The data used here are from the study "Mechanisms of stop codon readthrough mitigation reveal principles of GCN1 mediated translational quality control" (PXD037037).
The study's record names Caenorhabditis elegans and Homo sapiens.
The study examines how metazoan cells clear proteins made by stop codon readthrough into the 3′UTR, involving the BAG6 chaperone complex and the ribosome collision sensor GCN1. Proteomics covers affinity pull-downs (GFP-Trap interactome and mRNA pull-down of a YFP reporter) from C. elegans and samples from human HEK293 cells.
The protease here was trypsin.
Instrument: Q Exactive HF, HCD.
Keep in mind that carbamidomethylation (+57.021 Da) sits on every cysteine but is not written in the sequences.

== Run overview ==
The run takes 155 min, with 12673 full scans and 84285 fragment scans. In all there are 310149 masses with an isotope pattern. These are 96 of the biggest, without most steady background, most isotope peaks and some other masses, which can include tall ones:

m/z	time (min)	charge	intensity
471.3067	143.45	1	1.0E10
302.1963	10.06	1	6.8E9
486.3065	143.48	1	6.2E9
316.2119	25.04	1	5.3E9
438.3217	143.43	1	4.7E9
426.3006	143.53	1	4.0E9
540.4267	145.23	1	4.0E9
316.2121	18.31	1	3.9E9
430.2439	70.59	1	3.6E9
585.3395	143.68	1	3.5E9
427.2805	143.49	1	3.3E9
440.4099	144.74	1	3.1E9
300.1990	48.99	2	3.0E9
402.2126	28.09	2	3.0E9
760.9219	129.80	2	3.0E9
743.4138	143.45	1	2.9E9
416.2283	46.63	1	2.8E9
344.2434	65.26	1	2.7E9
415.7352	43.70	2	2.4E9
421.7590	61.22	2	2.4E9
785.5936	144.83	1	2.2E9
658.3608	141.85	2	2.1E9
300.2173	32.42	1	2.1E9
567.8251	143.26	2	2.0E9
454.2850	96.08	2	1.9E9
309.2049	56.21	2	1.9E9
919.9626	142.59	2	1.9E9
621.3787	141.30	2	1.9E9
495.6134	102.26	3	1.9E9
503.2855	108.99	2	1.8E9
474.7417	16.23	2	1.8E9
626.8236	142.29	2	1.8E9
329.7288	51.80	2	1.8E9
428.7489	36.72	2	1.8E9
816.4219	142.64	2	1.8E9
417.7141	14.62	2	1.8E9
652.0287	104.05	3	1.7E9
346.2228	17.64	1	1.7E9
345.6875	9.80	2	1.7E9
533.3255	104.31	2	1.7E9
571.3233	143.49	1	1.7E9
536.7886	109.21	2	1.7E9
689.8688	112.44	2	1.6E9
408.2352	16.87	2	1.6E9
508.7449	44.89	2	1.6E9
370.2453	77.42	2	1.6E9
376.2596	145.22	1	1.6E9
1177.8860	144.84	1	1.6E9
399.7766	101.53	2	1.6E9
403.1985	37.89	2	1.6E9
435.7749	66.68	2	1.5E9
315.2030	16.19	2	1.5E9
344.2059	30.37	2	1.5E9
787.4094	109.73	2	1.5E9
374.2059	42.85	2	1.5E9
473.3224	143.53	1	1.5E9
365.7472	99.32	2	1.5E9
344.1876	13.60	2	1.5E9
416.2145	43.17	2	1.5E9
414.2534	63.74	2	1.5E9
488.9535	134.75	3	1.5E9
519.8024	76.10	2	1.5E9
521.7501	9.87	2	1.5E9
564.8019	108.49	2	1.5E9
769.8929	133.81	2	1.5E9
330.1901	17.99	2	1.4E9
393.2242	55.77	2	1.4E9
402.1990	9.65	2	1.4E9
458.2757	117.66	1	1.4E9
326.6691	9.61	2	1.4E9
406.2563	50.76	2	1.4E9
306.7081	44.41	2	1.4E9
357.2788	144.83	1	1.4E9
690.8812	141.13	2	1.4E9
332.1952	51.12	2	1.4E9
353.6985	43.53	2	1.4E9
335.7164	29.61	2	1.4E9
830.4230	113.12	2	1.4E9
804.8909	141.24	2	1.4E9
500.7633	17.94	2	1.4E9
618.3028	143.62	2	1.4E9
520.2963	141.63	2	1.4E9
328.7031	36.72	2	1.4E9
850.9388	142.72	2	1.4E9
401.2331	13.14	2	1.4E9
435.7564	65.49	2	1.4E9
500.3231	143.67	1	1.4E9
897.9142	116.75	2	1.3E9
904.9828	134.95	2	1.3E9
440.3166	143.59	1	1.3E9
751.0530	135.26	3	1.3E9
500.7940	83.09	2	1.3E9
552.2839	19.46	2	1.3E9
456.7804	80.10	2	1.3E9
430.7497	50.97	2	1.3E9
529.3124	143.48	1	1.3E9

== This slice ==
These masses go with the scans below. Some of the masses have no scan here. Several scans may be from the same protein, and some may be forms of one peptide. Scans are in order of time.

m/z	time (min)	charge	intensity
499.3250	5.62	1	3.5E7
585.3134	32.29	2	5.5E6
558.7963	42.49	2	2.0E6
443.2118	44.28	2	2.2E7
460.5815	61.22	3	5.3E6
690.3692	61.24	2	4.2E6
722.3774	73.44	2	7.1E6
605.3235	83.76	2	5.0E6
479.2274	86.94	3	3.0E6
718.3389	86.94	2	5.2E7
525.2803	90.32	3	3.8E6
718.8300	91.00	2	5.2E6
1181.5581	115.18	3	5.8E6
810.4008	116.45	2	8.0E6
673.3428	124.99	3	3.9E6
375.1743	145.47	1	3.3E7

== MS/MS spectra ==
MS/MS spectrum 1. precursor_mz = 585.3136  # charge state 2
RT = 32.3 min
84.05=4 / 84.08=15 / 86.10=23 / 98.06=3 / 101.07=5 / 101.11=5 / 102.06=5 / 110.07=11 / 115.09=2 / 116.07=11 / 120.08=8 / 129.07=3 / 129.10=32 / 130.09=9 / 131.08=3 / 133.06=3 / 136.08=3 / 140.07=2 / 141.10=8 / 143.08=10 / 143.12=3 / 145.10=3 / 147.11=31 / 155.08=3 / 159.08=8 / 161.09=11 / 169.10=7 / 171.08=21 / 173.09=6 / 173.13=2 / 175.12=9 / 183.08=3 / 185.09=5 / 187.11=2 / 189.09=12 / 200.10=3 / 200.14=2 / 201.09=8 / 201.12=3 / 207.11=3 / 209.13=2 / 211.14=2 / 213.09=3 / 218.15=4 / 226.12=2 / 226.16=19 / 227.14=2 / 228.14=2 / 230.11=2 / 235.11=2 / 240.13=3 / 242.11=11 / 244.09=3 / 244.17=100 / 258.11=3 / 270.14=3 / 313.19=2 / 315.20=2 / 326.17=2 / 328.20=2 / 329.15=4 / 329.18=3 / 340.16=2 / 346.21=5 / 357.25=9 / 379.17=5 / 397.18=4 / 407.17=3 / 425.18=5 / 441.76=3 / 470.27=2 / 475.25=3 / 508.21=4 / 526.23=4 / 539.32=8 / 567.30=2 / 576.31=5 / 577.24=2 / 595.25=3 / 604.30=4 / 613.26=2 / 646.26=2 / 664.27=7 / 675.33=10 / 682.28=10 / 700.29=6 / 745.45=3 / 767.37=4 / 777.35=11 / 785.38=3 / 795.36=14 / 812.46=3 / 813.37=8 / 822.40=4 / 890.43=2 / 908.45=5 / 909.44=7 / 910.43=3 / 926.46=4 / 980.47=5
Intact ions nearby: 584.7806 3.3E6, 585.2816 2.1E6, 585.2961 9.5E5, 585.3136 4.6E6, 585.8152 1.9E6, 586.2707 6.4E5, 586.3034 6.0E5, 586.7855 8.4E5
Match: ETGHTSSIIPK - near certain
Explained peaks: y2 244.17, y1-H2O 129.10, y1 147.11, imm. L/I 86.10, internal-TS-H2O 171.08, y2-H2O 226.16, imm. K-NH3 84.08, b8-H2O 795.36, internal-TS 189.09, internal-TS-CO 161.09, imm. H 110.07, b7-H2O 682.28, y3 357.25, y1-NH3 130.09, b8 813.37, internal-TG 159.08, b7 700.29, b9-H2O 908.45, p-H2O++ 576.31, b4 425.18, imm. K 101.11, a1 102.06, b9 926.46, b5-H2O 508.21, a4 397.18, b5 526.23, imm. E-H2O 84.05, internal-TG-CO 131.08, b2-H2O 213.09, b4-H2O 407.17, y7 745.45, a8 785.38, internal-SI 201.12, b6-H2O 595.25, y8++ 441.76, y2-NH3 227.14, internal-IP 211.14, internal-SI-CO 173.13, y9++ 470.27, b6 613.26

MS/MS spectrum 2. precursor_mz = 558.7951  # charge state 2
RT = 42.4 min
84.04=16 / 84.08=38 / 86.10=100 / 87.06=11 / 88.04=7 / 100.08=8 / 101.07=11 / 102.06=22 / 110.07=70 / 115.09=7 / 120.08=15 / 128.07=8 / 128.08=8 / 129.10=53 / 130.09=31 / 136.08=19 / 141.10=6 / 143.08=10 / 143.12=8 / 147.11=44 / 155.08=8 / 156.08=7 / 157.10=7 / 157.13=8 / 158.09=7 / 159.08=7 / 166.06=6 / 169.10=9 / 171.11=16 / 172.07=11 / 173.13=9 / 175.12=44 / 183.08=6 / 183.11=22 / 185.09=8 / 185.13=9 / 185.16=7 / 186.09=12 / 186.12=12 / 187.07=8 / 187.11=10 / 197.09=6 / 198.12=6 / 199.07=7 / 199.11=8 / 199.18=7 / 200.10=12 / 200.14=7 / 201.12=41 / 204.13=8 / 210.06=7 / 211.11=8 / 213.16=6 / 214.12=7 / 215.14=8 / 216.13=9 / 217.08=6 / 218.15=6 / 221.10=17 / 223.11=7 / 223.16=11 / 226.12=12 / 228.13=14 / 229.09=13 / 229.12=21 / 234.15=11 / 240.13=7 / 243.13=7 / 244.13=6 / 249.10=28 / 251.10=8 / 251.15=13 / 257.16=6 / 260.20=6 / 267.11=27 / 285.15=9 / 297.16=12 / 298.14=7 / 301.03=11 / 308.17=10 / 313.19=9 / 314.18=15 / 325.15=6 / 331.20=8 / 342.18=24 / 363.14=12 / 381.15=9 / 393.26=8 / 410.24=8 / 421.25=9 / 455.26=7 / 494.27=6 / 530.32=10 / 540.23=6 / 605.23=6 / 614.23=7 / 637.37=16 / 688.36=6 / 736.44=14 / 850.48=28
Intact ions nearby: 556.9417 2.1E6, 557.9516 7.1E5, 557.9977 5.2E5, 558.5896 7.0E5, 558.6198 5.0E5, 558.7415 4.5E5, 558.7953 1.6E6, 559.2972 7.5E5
Match: EHNVSIYVR - near certain
Explained peaks: imm. L/I 86.10, imm. H 110.07, y1 175.12, b2-H2O 249.10, y7 850.48, b2 267.11, a1 102.06, imm. Y 136.08, imm. E-H2O 84.04, y5 637.37, y6 736.44, b3-H2O 363.14, imm. N 87.06, b3 381.15, y1-NH3 158.09, y8++ 494.27, y2-NH3 257.16

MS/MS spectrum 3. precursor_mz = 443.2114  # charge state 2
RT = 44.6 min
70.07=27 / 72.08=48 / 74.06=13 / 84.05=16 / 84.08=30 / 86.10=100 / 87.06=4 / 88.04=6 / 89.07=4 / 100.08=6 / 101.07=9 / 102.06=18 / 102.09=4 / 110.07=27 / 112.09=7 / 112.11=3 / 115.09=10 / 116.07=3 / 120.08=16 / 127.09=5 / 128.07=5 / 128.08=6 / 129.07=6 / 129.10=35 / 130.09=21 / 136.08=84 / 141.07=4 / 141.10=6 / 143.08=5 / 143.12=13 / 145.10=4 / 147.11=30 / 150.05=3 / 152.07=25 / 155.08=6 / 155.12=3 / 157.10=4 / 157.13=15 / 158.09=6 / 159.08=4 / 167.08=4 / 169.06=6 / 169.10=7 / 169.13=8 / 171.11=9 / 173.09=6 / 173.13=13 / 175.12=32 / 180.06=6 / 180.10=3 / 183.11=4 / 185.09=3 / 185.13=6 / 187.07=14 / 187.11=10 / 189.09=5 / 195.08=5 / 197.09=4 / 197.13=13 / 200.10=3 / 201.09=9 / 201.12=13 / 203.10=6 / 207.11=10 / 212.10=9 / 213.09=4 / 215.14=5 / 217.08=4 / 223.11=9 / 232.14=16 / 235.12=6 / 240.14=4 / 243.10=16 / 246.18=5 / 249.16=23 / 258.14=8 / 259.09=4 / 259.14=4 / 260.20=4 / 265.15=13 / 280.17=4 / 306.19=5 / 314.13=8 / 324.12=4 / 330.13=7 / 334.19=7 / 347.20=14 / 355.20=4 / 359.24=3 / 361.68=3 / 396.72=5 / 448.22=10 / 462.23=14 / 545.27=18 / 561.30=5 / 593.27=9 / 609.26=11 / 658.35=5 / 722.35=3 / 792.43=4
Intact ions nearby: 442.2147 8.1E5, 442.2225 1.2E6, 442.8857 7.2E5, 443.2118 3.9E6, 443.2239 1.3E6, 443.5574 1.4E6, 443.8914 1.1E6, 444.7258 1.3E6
Match: YLM[+15.9949]DATR - near certain
Explained peaks: imm. L/I 86.10, imm. Y 136.08, y1 175.12, a2 249.16, y5-CH4SO 545.27, y3 347.20, y4 462.23, imm. T 74.06, y5 609.26, y4-NH3++ 223.11, imm. R-NH3 112.09, y1-NH3 158.09, imm. D 88.04, y6-CH4SO 658.35, b2-H2O 259.14, y6 722.35, y6++ 361.68

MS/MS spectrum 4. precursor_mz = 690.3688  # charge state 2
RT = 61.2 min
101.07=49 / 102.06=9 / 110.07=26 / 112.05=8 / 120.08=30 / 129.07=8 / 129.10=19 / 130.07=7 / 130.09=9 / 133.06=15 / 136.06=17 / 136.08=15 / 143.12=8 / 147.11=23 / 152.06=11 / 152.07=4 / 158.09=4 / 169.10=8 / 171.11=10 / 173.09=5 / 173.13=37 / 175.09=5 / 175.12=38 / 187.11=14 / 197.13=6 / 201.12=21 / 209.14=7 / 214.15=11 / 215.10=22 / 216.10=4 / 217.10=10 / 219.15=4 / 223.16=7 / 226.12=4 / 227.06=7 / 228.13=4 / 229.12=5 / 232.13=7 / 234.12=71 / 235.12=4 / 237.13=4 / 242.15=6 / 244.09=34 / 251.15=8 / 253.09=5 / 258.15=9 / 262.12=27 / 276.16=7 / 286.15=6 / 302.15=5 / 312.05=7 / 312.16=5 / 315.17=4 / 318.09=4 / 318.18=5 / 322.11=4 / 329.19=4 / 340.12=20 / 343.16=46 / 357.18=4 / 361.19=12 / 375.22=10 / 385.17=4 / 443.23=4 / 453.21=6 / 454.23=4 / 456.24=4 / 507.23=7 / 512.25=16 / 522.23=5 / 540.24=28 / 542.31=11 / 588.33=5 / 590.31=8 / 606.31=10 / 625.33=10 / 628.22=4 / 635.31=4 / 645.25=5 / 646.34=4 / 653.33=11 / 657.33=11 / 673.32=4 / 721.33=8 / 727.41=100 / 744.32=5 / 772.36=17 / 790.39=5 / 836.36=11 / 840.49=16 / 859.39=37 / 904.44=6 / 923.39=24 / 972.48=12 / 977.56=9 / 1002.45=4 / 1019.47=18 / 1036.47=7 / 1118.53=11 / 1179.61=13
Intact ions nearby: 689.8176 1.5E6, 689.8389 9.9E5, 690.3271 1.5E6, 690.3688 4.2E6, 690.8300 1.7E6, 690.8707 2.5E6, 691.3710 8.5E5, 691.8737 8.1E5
Match: TVSDHIPQEVVR - very likely
Explained peaks: y6 727.41, imm. Q 101.07, y1 175.12, a2 173.13, b5 540.24, imm. H 110.07, b2 201.12, internal-SDH 340.12, a5 512.25, y7 840.49, y10 1179.61, b6 653.33, a6 625.33, y8 977.56, imm. E 102.06, y10++ 590.31, internal-SDHI 453.21, b5-H2O 522.23, b6-H2O 635.31, internal-PQEV 454.23, y1-NH3 158.09, internal-QEV 357.18, internal-QEVV 456.24, internal-SDH-H2O 322.11, b4-H2O 385.17

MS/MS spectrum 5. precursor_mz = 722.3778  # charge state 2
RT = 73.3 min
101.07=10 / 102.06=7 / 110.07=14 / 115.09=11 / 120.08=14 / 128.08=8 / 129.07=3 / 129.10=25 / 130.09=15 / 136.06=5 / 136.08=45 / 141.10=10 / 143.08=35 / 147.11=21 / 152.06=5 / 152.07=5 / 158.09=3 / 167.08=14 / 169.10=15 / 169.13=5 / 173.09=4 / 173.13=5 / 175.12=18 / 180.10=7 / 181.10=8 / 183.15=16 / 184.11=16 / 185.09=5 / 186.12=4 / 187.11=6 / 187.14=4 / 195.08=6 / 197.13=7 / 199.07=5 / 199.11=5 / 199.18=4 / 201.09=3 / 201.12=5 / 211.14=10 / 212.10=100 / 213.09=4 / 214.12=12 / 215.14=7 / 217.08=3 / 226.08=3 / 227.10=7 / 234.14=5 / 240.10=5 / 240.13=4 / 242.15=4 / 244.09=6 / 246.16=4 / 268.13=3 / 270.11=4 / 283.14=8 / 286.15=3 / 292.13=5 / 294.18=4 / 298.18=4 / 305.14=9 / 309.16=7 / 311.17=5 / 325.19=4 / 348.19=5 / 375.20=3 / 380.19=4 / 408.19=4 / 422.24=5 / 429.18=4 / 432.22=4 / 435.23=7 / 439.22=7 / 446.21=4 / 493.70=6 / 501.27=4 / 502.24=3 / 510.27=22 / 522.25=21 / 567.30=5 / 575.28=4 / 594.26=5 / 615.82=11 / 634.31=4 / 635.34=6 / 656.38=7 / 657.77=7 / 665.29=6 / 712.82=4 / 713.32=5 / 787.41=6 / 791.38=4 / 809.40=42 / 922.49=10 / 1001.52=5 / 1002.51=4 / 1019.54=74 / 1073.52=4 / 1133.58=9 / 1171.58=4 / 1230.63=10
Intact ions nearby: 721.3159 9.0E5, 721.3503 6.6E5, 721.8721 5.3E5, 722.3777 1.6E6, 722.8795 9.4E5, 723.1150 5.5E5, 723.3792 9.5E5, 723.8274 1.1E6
Match: AAAPNPISSISSNSK - near certain
Explained peaks: y10 1019.54, b2 143.08, y1-H2O 129.10, y10++ 510.27, y1 147.11, y5 522.25, y1-NH3 130.09, b3 214.12, y12++ 615.82, a2 115.09, y12 1230.63, y11 1133.58, internal-APN 283.14, y4 435.23, internal-PNP 309.16, y6 635.34, y3 348.19, y11++ 567.30, y10-H2O 1001.52, b4 311.17, y2 234.14, internal-PNPI 422.24, internal-AAP 240.13, a3 186.12, y10-NH3 1002.51, internal-PIS 298.18, internal-APNP 380.19, b5-NH3 408.19, internal-NPI 325.19, y8-H2O 791.38, y10-H2O++ 501.27

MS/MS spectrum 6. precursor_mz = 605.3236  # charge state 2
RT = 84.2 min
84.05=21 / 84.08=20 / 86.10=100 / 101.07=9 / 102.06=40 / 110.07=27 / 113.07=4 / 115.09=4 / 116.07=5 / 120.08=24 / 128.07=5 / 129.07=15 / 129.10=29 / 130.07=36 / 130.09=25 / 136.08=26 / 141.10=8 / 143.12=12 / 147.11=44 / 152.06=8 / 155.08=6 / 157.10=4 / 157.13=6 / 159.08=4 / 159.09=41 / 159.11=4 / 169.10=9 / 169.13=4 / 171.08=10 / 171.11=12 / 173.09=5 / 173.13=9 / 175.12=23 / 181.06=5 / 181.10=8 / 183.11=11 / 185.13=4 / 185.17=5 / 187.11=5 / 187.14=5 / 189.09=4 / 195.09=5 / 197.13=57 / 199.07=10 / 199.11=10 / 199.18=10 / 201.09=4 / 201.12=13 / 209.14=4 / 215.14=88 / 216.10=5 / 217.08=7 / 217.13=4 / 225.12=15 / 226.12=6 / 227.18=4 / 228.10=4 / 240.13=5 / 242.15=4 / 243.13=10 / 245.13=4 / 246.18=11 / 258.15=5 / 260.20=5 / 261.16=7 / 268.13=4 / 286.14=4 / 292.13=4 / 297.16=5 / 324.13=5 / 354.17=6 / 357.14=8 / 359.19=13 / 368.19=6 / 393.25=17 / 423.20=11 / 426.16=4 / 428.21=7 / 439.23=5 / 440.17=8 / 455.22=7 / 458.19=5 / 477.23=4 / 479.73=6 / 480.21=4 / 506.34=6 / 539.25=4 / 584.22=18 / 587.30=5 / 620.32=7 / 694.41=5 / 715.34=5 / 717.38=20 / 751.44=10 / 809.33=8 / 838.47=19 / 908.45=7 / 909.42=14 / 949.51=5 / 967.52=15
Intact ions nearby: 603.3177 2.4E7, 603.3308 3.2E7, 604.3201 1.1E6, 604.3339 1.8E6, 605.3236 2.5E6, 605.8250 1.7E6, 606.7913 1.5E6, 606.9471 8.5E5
Match: EIESGSTLFVK - near certain
Explained peaks: imm. L/I 86.10, a2 215.14, y1 147.11, a1 102.06, y1-H2O 129.10, y1-NH3 130.09, imm. F 120.08, imm. E-H2O 84.05, imm. K-NH3 84.08, y8 838.47, y3 393.25, y9 967.52, b2-H2O 225.12, internal-GSTL 359.19, y2 246.18, b2 243.13, y7 751.44, b3-H2O 354.17, y4 506.34, y9-H2O 949.51, y6 694.41

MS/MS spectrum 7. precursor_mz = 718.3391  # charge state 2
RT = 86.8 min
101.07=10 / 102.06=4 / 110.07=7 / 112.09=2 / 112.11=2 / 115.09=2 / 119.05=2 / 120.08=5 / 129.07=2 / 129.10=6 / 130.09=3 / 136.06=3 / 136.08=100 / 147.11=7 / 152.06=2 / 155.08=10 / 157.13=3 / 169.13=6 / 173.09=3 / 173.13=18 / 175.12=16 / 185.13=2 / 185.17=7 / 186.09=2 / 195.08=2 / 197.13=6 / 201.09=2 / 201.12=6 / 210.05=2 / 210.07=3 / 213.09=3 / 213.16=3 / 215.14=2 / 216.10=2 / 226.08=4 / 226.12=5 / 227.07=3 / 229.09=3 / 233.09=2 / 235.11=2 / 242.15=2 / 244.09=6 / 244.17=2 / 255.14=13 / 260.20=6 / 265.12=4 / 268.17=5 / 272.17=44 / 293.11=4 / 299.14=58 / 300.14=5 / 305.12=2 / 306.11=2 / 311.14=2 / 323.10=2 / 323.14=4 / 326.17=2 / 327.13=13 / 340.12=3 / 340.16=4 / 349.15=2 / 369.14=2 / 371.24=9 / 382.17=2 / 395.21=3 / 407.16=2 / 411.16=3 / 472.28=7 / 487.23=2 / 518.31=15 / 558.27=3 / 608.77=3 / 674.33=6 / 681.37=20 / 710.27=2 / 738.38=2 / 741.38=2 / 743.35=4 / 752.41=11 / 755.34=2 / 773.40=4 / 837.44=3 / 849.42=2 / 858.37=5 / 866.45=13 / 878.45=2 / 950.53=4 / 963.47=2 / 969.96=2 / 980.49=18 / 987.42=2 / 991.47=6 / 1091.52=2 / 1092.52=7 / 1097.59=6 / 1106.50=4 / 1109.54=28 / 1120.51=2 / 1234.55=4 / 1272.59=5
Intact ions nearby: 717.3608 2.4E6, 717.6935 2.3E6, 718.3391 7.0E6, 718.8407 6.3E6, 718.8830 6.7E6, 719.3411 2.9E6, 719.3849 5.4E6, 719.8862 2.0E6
Match: YYENNAYFVPR - near certain
Explained peaks: imm. Y 136.08, a2 299.14, y2 272.17, y9 1109.54, y5 681.37, y8 980.49, y1 175.12, y4 518.31, y2-NH3 255.14, y7 866.45, b2 327.13, y6 752.41, y3 371.24, y9-NH3 1092.52, internal-VP 197.13, internal-VP-CO 169.13, internal-EN 244.09, imm. F 120.08, y10 1272.59, internal-YE-CO 265.12, imm. E 102.06, internal-YE 293.11, internal-EN-H2O 226.08, internal-NN 229.09, internal-AY 235.11, y8-NH3 963.47, y9-H2O 1091.52, internal-YEN 407.16, internal-NAY 349.15, internal-NA 186.09, internal-AYF 382.17, imm. R-NH3 112.09, internal-YF 311.14, y7-NH3 849.42, internal-EN-CO 216.10
Probable second peptide in the scan: NPQFLVEHPDLK [z=2] - y1 147.11, y2 260.20, b3 340.16, y4 472.28, b4 487.23, y7 837.44, y8 950.53

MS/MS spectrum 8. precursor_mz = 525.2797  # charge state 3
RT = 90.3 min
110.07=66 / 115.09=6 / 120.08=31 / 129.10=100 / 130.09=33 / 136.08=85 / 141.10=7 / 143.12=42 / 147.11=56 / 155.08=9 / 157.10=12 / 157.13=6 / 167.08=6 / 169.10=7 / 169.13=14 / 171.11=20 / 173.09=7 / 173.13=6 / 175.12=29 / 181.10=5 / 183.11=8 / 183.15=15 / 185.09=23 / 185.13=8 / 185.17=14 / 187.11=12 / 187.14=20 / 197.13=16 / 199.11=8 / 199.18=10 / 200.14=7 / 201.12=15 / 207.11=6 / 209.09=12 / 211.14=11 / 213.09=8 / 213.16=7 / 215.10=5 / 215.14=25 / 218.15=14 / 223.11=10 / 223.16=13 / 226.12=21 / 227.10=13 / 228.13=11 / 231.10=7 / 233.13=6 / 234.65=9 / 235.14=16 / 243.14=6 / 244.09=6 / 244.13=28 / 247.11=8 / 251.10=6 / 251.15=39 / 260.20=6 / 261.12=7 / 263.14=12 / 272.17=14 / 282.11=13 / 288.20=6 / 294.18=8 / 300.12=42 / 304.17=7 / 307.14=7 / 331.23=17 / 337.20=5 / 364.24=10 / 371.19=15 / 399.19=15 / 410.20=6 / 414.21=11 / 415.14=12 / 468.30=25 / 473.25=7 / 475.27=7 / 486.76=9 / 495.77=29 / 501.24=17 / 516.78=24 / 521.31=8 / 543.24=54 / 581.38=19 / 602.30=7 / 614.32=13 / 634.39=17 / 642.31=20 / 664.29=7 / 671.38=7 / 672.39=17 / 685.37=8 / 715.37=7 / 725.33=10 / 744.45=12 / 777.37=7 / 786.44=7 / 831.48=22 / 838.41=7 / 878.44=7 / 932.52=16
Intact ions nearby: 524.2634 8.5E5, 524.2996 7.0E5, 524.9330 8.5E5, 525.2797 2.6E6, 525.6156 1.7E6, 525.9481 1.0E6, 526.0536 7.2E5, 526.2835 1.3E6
Match: KDPSDVTSYLHLAK - near certain
Explained peaks: y1-H2O 129.10, imm. Y 136.08, imm. H 110.07, y1 147.11, b5 543.24, internal-DPS 300.12, y1-NH3 130.09, b2 244.13, y7 831.48, b2-H2O 226.12, b6 642.31, y5 581.38, y3 331.23, internal-SYLH 501.24, y8 932.52, internal-PSDV 399.19, y2-NH3 201.12, y2 218.15, internal-DPS-H2O 282.11, b2-NH3 227.10, internal-DPSD 415.14, y6 744.45, internal-YLH 414.21, internal-LHL 364.24, y4++ 234.65, y2-H2O 200.14, b4-H2O 410.20

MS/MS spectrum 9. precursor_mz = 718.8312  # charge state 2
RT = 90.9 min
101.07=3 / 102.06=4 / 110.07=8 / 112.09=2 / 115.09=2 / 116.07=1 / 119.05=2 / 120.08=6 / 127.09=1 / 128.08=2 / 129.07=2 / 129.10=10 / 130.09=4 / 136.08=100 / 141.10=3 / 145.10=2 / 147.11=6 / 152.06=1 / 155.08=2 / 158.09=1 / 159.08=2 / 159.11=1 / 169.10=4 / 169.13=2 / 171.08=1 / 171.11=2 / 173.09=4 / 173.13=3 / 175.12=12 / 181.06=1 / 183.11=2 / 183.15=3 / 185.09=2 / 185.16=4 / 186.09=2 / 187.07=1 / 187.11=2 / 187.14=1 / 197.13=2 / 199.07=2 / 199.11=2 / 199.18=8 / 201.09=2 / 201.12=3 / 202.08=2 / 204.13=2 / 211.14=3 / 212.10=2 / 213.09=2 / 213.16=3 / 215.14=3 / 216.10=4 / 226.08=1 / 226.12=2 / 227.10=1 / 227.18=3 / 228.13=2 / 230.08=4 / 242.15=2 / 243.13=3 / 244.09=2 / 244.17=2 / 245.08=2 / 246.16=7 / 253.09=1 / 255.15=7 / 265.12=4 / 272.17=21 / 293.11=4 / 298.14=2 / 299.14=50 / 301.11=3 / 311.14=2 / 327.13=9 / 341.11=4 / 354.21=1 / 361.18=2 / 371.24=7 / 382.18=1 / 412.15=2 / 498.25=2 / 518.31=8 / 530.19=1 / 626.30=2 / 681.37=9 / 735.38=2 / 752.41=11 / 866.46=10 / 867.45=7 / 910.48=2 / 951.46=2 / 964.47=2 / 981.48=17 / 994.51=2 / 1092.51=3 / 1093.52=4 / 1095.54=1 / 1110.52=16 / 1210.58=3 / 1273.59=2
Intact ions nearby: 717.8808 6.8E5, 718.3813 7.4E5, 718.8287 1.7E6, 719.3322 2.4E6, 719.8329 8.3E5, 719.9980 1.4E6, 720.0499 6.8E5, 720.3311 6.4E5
Against scan 7, the neutral mass is about 0.98 Da heavier. Shared peaks include scan 7's b2, y1, y2, y3, y4, y5, y6 and y7. Shifted by that mass: scan 7's y8 to 981.48, y9 to 1110.52, y10 to 1273.59.
Match: YYEN[+0.9840]NAYFVPR - likely; alternatively YYENN[+0.9840]AYFVPR - long shot
Localization is not certain.
Explained peaks (top candidate): imm. Y 136.08, a2 299.14, y2 272.17, y8 981.48, y9 1110.52, y1 175.12, y6 752.41, y7 866.46, y5 681.37, b2 327.13, y4 518.31, y2-NH3 255.15, y3 371.24, imm. F 120.08, imm. E 102.06, internal-YE 293.11, internal-YE-CO 265.12, internal-N[+0.9840]N 230.08, y9-H2O 13C 1093.52, y9-H2O 1092.51, internal-N[+0.9840]NA 301.11, internal-VP-CO 169.13, y10 1273.59, internal-VP 197.13, imm. R-NH3 112.09, y6-NH3 735.38, internal-EN[+0.9840] 245.08, internal-YF 311.14, internal-NA 186.09, internal-N[+0.9840]N-CO 202.08, y3-NH3 354.21, internal-AYF 382.18, y1-NH3 158.09

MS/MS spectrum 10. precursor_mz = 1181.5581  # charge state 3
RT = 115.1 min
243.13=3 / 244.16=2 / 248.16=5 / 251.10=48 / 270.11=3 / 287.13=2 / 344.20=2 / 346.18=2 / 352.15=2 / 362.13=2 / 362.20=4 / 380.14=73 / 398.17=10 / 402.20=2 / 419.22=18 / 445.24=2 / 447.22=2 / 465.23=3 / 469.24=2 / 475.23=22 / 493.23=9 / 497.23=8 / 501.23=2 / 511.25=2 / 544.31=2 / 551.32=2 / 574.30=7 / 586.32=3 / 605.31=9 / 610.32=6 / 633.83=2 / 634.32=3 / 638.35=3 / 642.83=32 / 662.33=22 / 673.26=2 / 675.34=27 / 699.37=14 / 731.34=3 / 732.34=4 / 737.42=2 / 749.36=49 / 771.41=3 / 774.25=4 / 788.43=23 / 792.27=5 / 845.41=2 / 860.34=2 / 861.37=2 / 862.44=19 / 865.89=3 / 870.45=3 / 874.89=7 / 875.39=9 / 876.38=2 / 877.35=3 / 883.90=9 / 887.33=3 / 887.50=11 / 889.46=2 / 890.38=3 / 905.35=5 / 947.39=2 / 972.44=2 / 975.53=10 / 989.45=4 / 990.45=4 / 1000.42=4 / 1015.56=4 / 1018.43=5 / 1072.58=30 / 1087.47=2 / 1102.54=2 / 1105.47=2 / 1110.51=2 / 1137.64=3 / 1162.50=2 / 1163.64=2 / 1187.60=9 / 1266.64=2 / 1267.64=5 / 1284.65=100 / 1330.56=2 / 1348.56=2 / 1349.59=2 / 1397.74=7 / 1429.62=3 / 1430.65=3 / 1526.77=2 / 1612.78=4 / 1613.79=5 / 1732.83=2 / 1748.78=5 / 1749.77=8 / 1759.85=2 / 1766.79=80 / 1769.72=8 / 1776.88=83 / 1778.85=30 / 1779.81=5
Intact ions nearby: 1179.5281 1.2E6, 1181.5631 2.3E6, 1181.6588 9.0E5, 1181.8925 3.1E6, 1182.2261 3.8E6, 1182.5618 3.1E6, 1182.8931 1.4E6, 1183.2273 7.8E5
Match: unknown

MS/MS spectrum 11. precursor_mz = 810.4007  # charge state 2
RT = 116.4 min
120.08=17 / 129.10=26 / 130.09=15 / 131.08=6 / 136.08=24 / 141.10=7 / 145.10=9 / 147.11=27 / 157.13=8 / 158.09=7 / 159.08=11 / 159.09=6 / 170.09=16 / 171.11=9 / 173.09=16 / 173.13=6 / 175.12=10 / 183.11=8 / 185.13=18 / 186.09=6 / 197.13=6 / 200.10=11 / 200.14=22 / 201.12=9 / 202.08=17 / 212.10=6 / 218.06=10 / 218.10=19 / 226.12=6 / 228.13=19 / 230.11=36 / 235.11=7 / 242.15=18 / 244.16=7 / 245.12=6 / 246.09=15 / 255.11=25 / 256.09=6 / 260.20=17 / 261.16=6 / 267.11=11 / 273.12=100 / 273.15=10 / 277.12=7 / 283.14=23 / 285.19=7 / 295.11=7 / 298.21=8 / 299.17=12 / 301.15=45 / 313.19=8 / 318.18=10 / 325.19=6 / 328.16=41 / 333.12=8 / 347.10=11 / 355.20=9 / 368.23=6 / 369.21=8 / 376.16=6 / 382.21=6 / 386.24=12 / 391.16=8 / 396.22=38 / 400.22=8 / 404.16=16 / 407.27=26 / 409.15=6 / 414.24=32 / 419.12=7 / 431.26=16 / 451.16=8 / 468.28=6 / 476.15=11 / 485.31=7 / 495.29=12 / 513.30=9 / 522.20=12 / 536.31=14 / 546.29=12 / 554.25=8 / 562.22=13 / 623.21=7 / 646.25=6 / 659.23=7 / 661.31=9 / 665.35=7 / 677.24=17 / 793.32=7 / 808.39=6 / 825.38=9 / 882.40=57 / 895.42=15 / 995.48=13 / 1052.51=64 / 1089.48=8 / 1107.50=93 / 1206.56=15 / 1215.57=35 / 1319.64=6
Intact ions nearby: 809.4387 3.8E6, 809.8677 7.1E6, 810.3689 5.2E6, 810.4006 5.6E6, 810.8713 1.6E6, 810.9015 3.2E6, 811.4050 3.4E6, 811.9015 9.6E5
Match: TAGALVPDSFDDLGNK - near certain
Explained peaks: y10 1107.50, b4 301.15, b5-H2O 396.22, b3 230.11, b5 414.24, y1 147.11, y1-H2O 129.10, b4-H2O 283.14, internal-GAL 242.15, imm. F 120.08, internal-PDSFDD 677.24, y4 431.26, b2 173.09, y11 1206.56, y8 895.42, y1-NH3 130.09, internal-PDSFD 562.22, b6-H2O 495.29, y5 546.29, a5 386.24, internal-AGA 200.10, a4 273.15, y3 318.18, b6 513.30, a2 145.10, y6 661.31, y10-H2O 1089.48, y10++ 554.25, internal-AGAL 313.19, a6 485.31, y12 1319.64, b3-H2O 212.10, y2 261.16, y7 808.39
Probable second peptide in the scan: ASNMYGIGCEEFLK [z=2] - b2 159.08, y2 260.20, b3 273.12, b4 404.16, y3 407.27, y4 536.31, y5 665.35, y6 825.38, y7 882.40, y9 1052.51, y10 1215.57

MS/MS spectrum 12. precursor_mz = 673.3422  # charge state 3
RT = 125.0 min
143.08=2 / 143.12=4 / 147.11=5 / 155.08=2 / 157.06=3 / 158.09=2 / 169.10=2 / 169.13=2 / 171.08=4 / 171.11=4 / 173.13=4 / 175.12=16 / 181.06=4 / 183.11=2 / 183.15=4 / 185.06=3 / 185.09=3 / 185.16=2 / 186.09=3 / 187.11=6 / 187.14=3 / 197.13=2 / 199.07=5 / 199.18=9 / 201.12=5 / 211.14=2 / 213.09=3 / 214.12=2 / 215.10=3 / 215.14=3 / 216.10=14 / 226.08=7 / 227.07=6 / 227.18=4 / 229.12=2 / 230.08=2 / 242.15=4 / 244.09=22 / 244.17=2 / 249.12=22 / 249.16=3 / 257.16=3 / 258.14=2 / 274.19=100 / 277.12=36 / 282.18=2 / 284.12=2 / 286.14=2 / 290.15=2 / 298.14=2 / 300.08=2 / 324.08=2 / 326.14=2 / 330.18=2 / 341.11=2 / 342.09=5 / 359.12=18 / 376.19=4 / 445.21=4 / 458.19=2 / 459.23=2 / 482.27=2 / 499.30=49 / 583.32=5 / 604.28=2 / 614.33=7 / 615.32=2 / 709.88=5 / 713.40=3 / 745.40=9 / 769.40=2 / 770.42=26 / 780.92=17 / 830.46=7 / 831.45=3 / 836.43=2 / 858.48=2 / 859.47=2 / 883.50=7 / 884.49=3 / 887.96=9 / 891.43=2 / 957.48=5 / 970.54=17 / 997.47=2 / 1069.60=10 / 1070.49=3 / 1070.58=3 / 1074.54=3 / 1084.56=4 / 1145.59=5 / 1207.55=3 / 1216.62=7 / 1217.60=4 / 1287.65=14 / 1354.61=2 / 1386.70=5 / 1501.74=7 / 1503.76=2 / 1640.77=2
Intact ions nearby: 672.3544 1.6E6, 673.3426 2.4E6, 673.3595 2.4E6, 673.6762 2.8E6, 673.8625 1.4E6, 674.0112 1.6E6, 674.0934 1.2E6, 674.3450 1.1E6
Match: NEDVAAAFVTFNRPPDVR - very likely
Explained peaks: y2 274.19, b2 244.09, b3 359.12, y14++ 780.92, y1 175.12, a2 216.10, y16++ 887.96, y13++ 745.40, b2-H2O 226.08, y15++ 830.46, b2-NH3 227.07, y5 583.32, y12++ 709.88, b3-NH3 342.09, internal-VAA 242.15, y9-NH3 1084.56, y2-NH3 257.16, internal-AAA 214.12, internal-DVA 286.14, y1-NH3 158.09, y7-NH3 836.43, b4 458.19, internal-AAF 290.15, b3-H2O 341.11
Probable second peptide in the scan: FEVSLGVDPNIR [z=2] - b2 277.12, b3 376.19, y4 499.30, y5 614.33, y6 713.40, y7 770.42, y8 883.50, y9 970.54, y10 1069.60

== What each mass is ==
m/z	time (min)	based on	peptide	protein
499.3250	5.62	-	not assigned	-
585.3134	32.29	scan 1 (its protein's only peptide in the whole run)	ETGHTSSIIPK	npp-25 (rests on one peptide)
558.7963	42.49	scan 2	EHNVSIYVR	acly-2
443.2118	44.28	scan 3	YLM[+15.9949]DATR	ndua-12
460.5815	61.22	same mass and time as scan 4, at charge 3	TVSDHIPQEVVR	TPR_REGION domain-containing protein (Q93410)
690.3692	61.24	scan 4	TVSDHIPQEVVR	TPR_REGION domain-containing protein (Q93410)
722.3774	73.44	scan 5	AAAPNPISSISSNSK	Lipoprotein (O76715)
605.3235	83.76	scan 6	EIESGSTLFVK	rbd-1
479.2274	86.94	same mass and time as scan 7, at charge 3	YYENNAYFVPR	ndua-12
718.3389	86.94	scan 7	YYENNAYFVPR	ndua-12
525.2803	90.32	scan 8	KDPSDVTSYLHLAK	TPR_REGION domain-containing protein (Q93410)
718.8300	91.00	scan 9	YYEN[+0.9840]NAYFVPR (site uncertain)	ndua-12
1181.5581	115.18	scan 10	not assigned	-
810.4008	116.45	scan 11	TAGALVPDSFDDLGNK	acly-2
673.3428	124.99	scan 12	NEDVAAAFVTFNRPPDVR	rbd-1
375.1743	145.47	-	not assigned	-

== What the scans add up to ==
- Scans 2 and 11: 2 peptides of ATP-citrate synthase (acly-2, P90731). These scans cover residues 382-390 and 777-792 of its 1099 residues.
- Scans 3, 7 and 9: 2 peptides of Probable NADH dehydrogenase [ubiquinone] 1 alpha subcomplex subunit 12 (ndua-12, Q9N2W7). These scans cover residues 33-39 and 53-63 of its 146 residues.
- Scans 4 and 8: 2 peptides of TPR_REGION domain-containing protein (CELE_D2005.4, Q93410). These scans cover residues 761-774 and 791-802 of its 1048 residues.
- Scans 6 and 12: 2 peptides of RRM domain-containing protein (rbd-1, Q9XU67). These scans cover residues 207-224 and 636-646 of its 872 residues.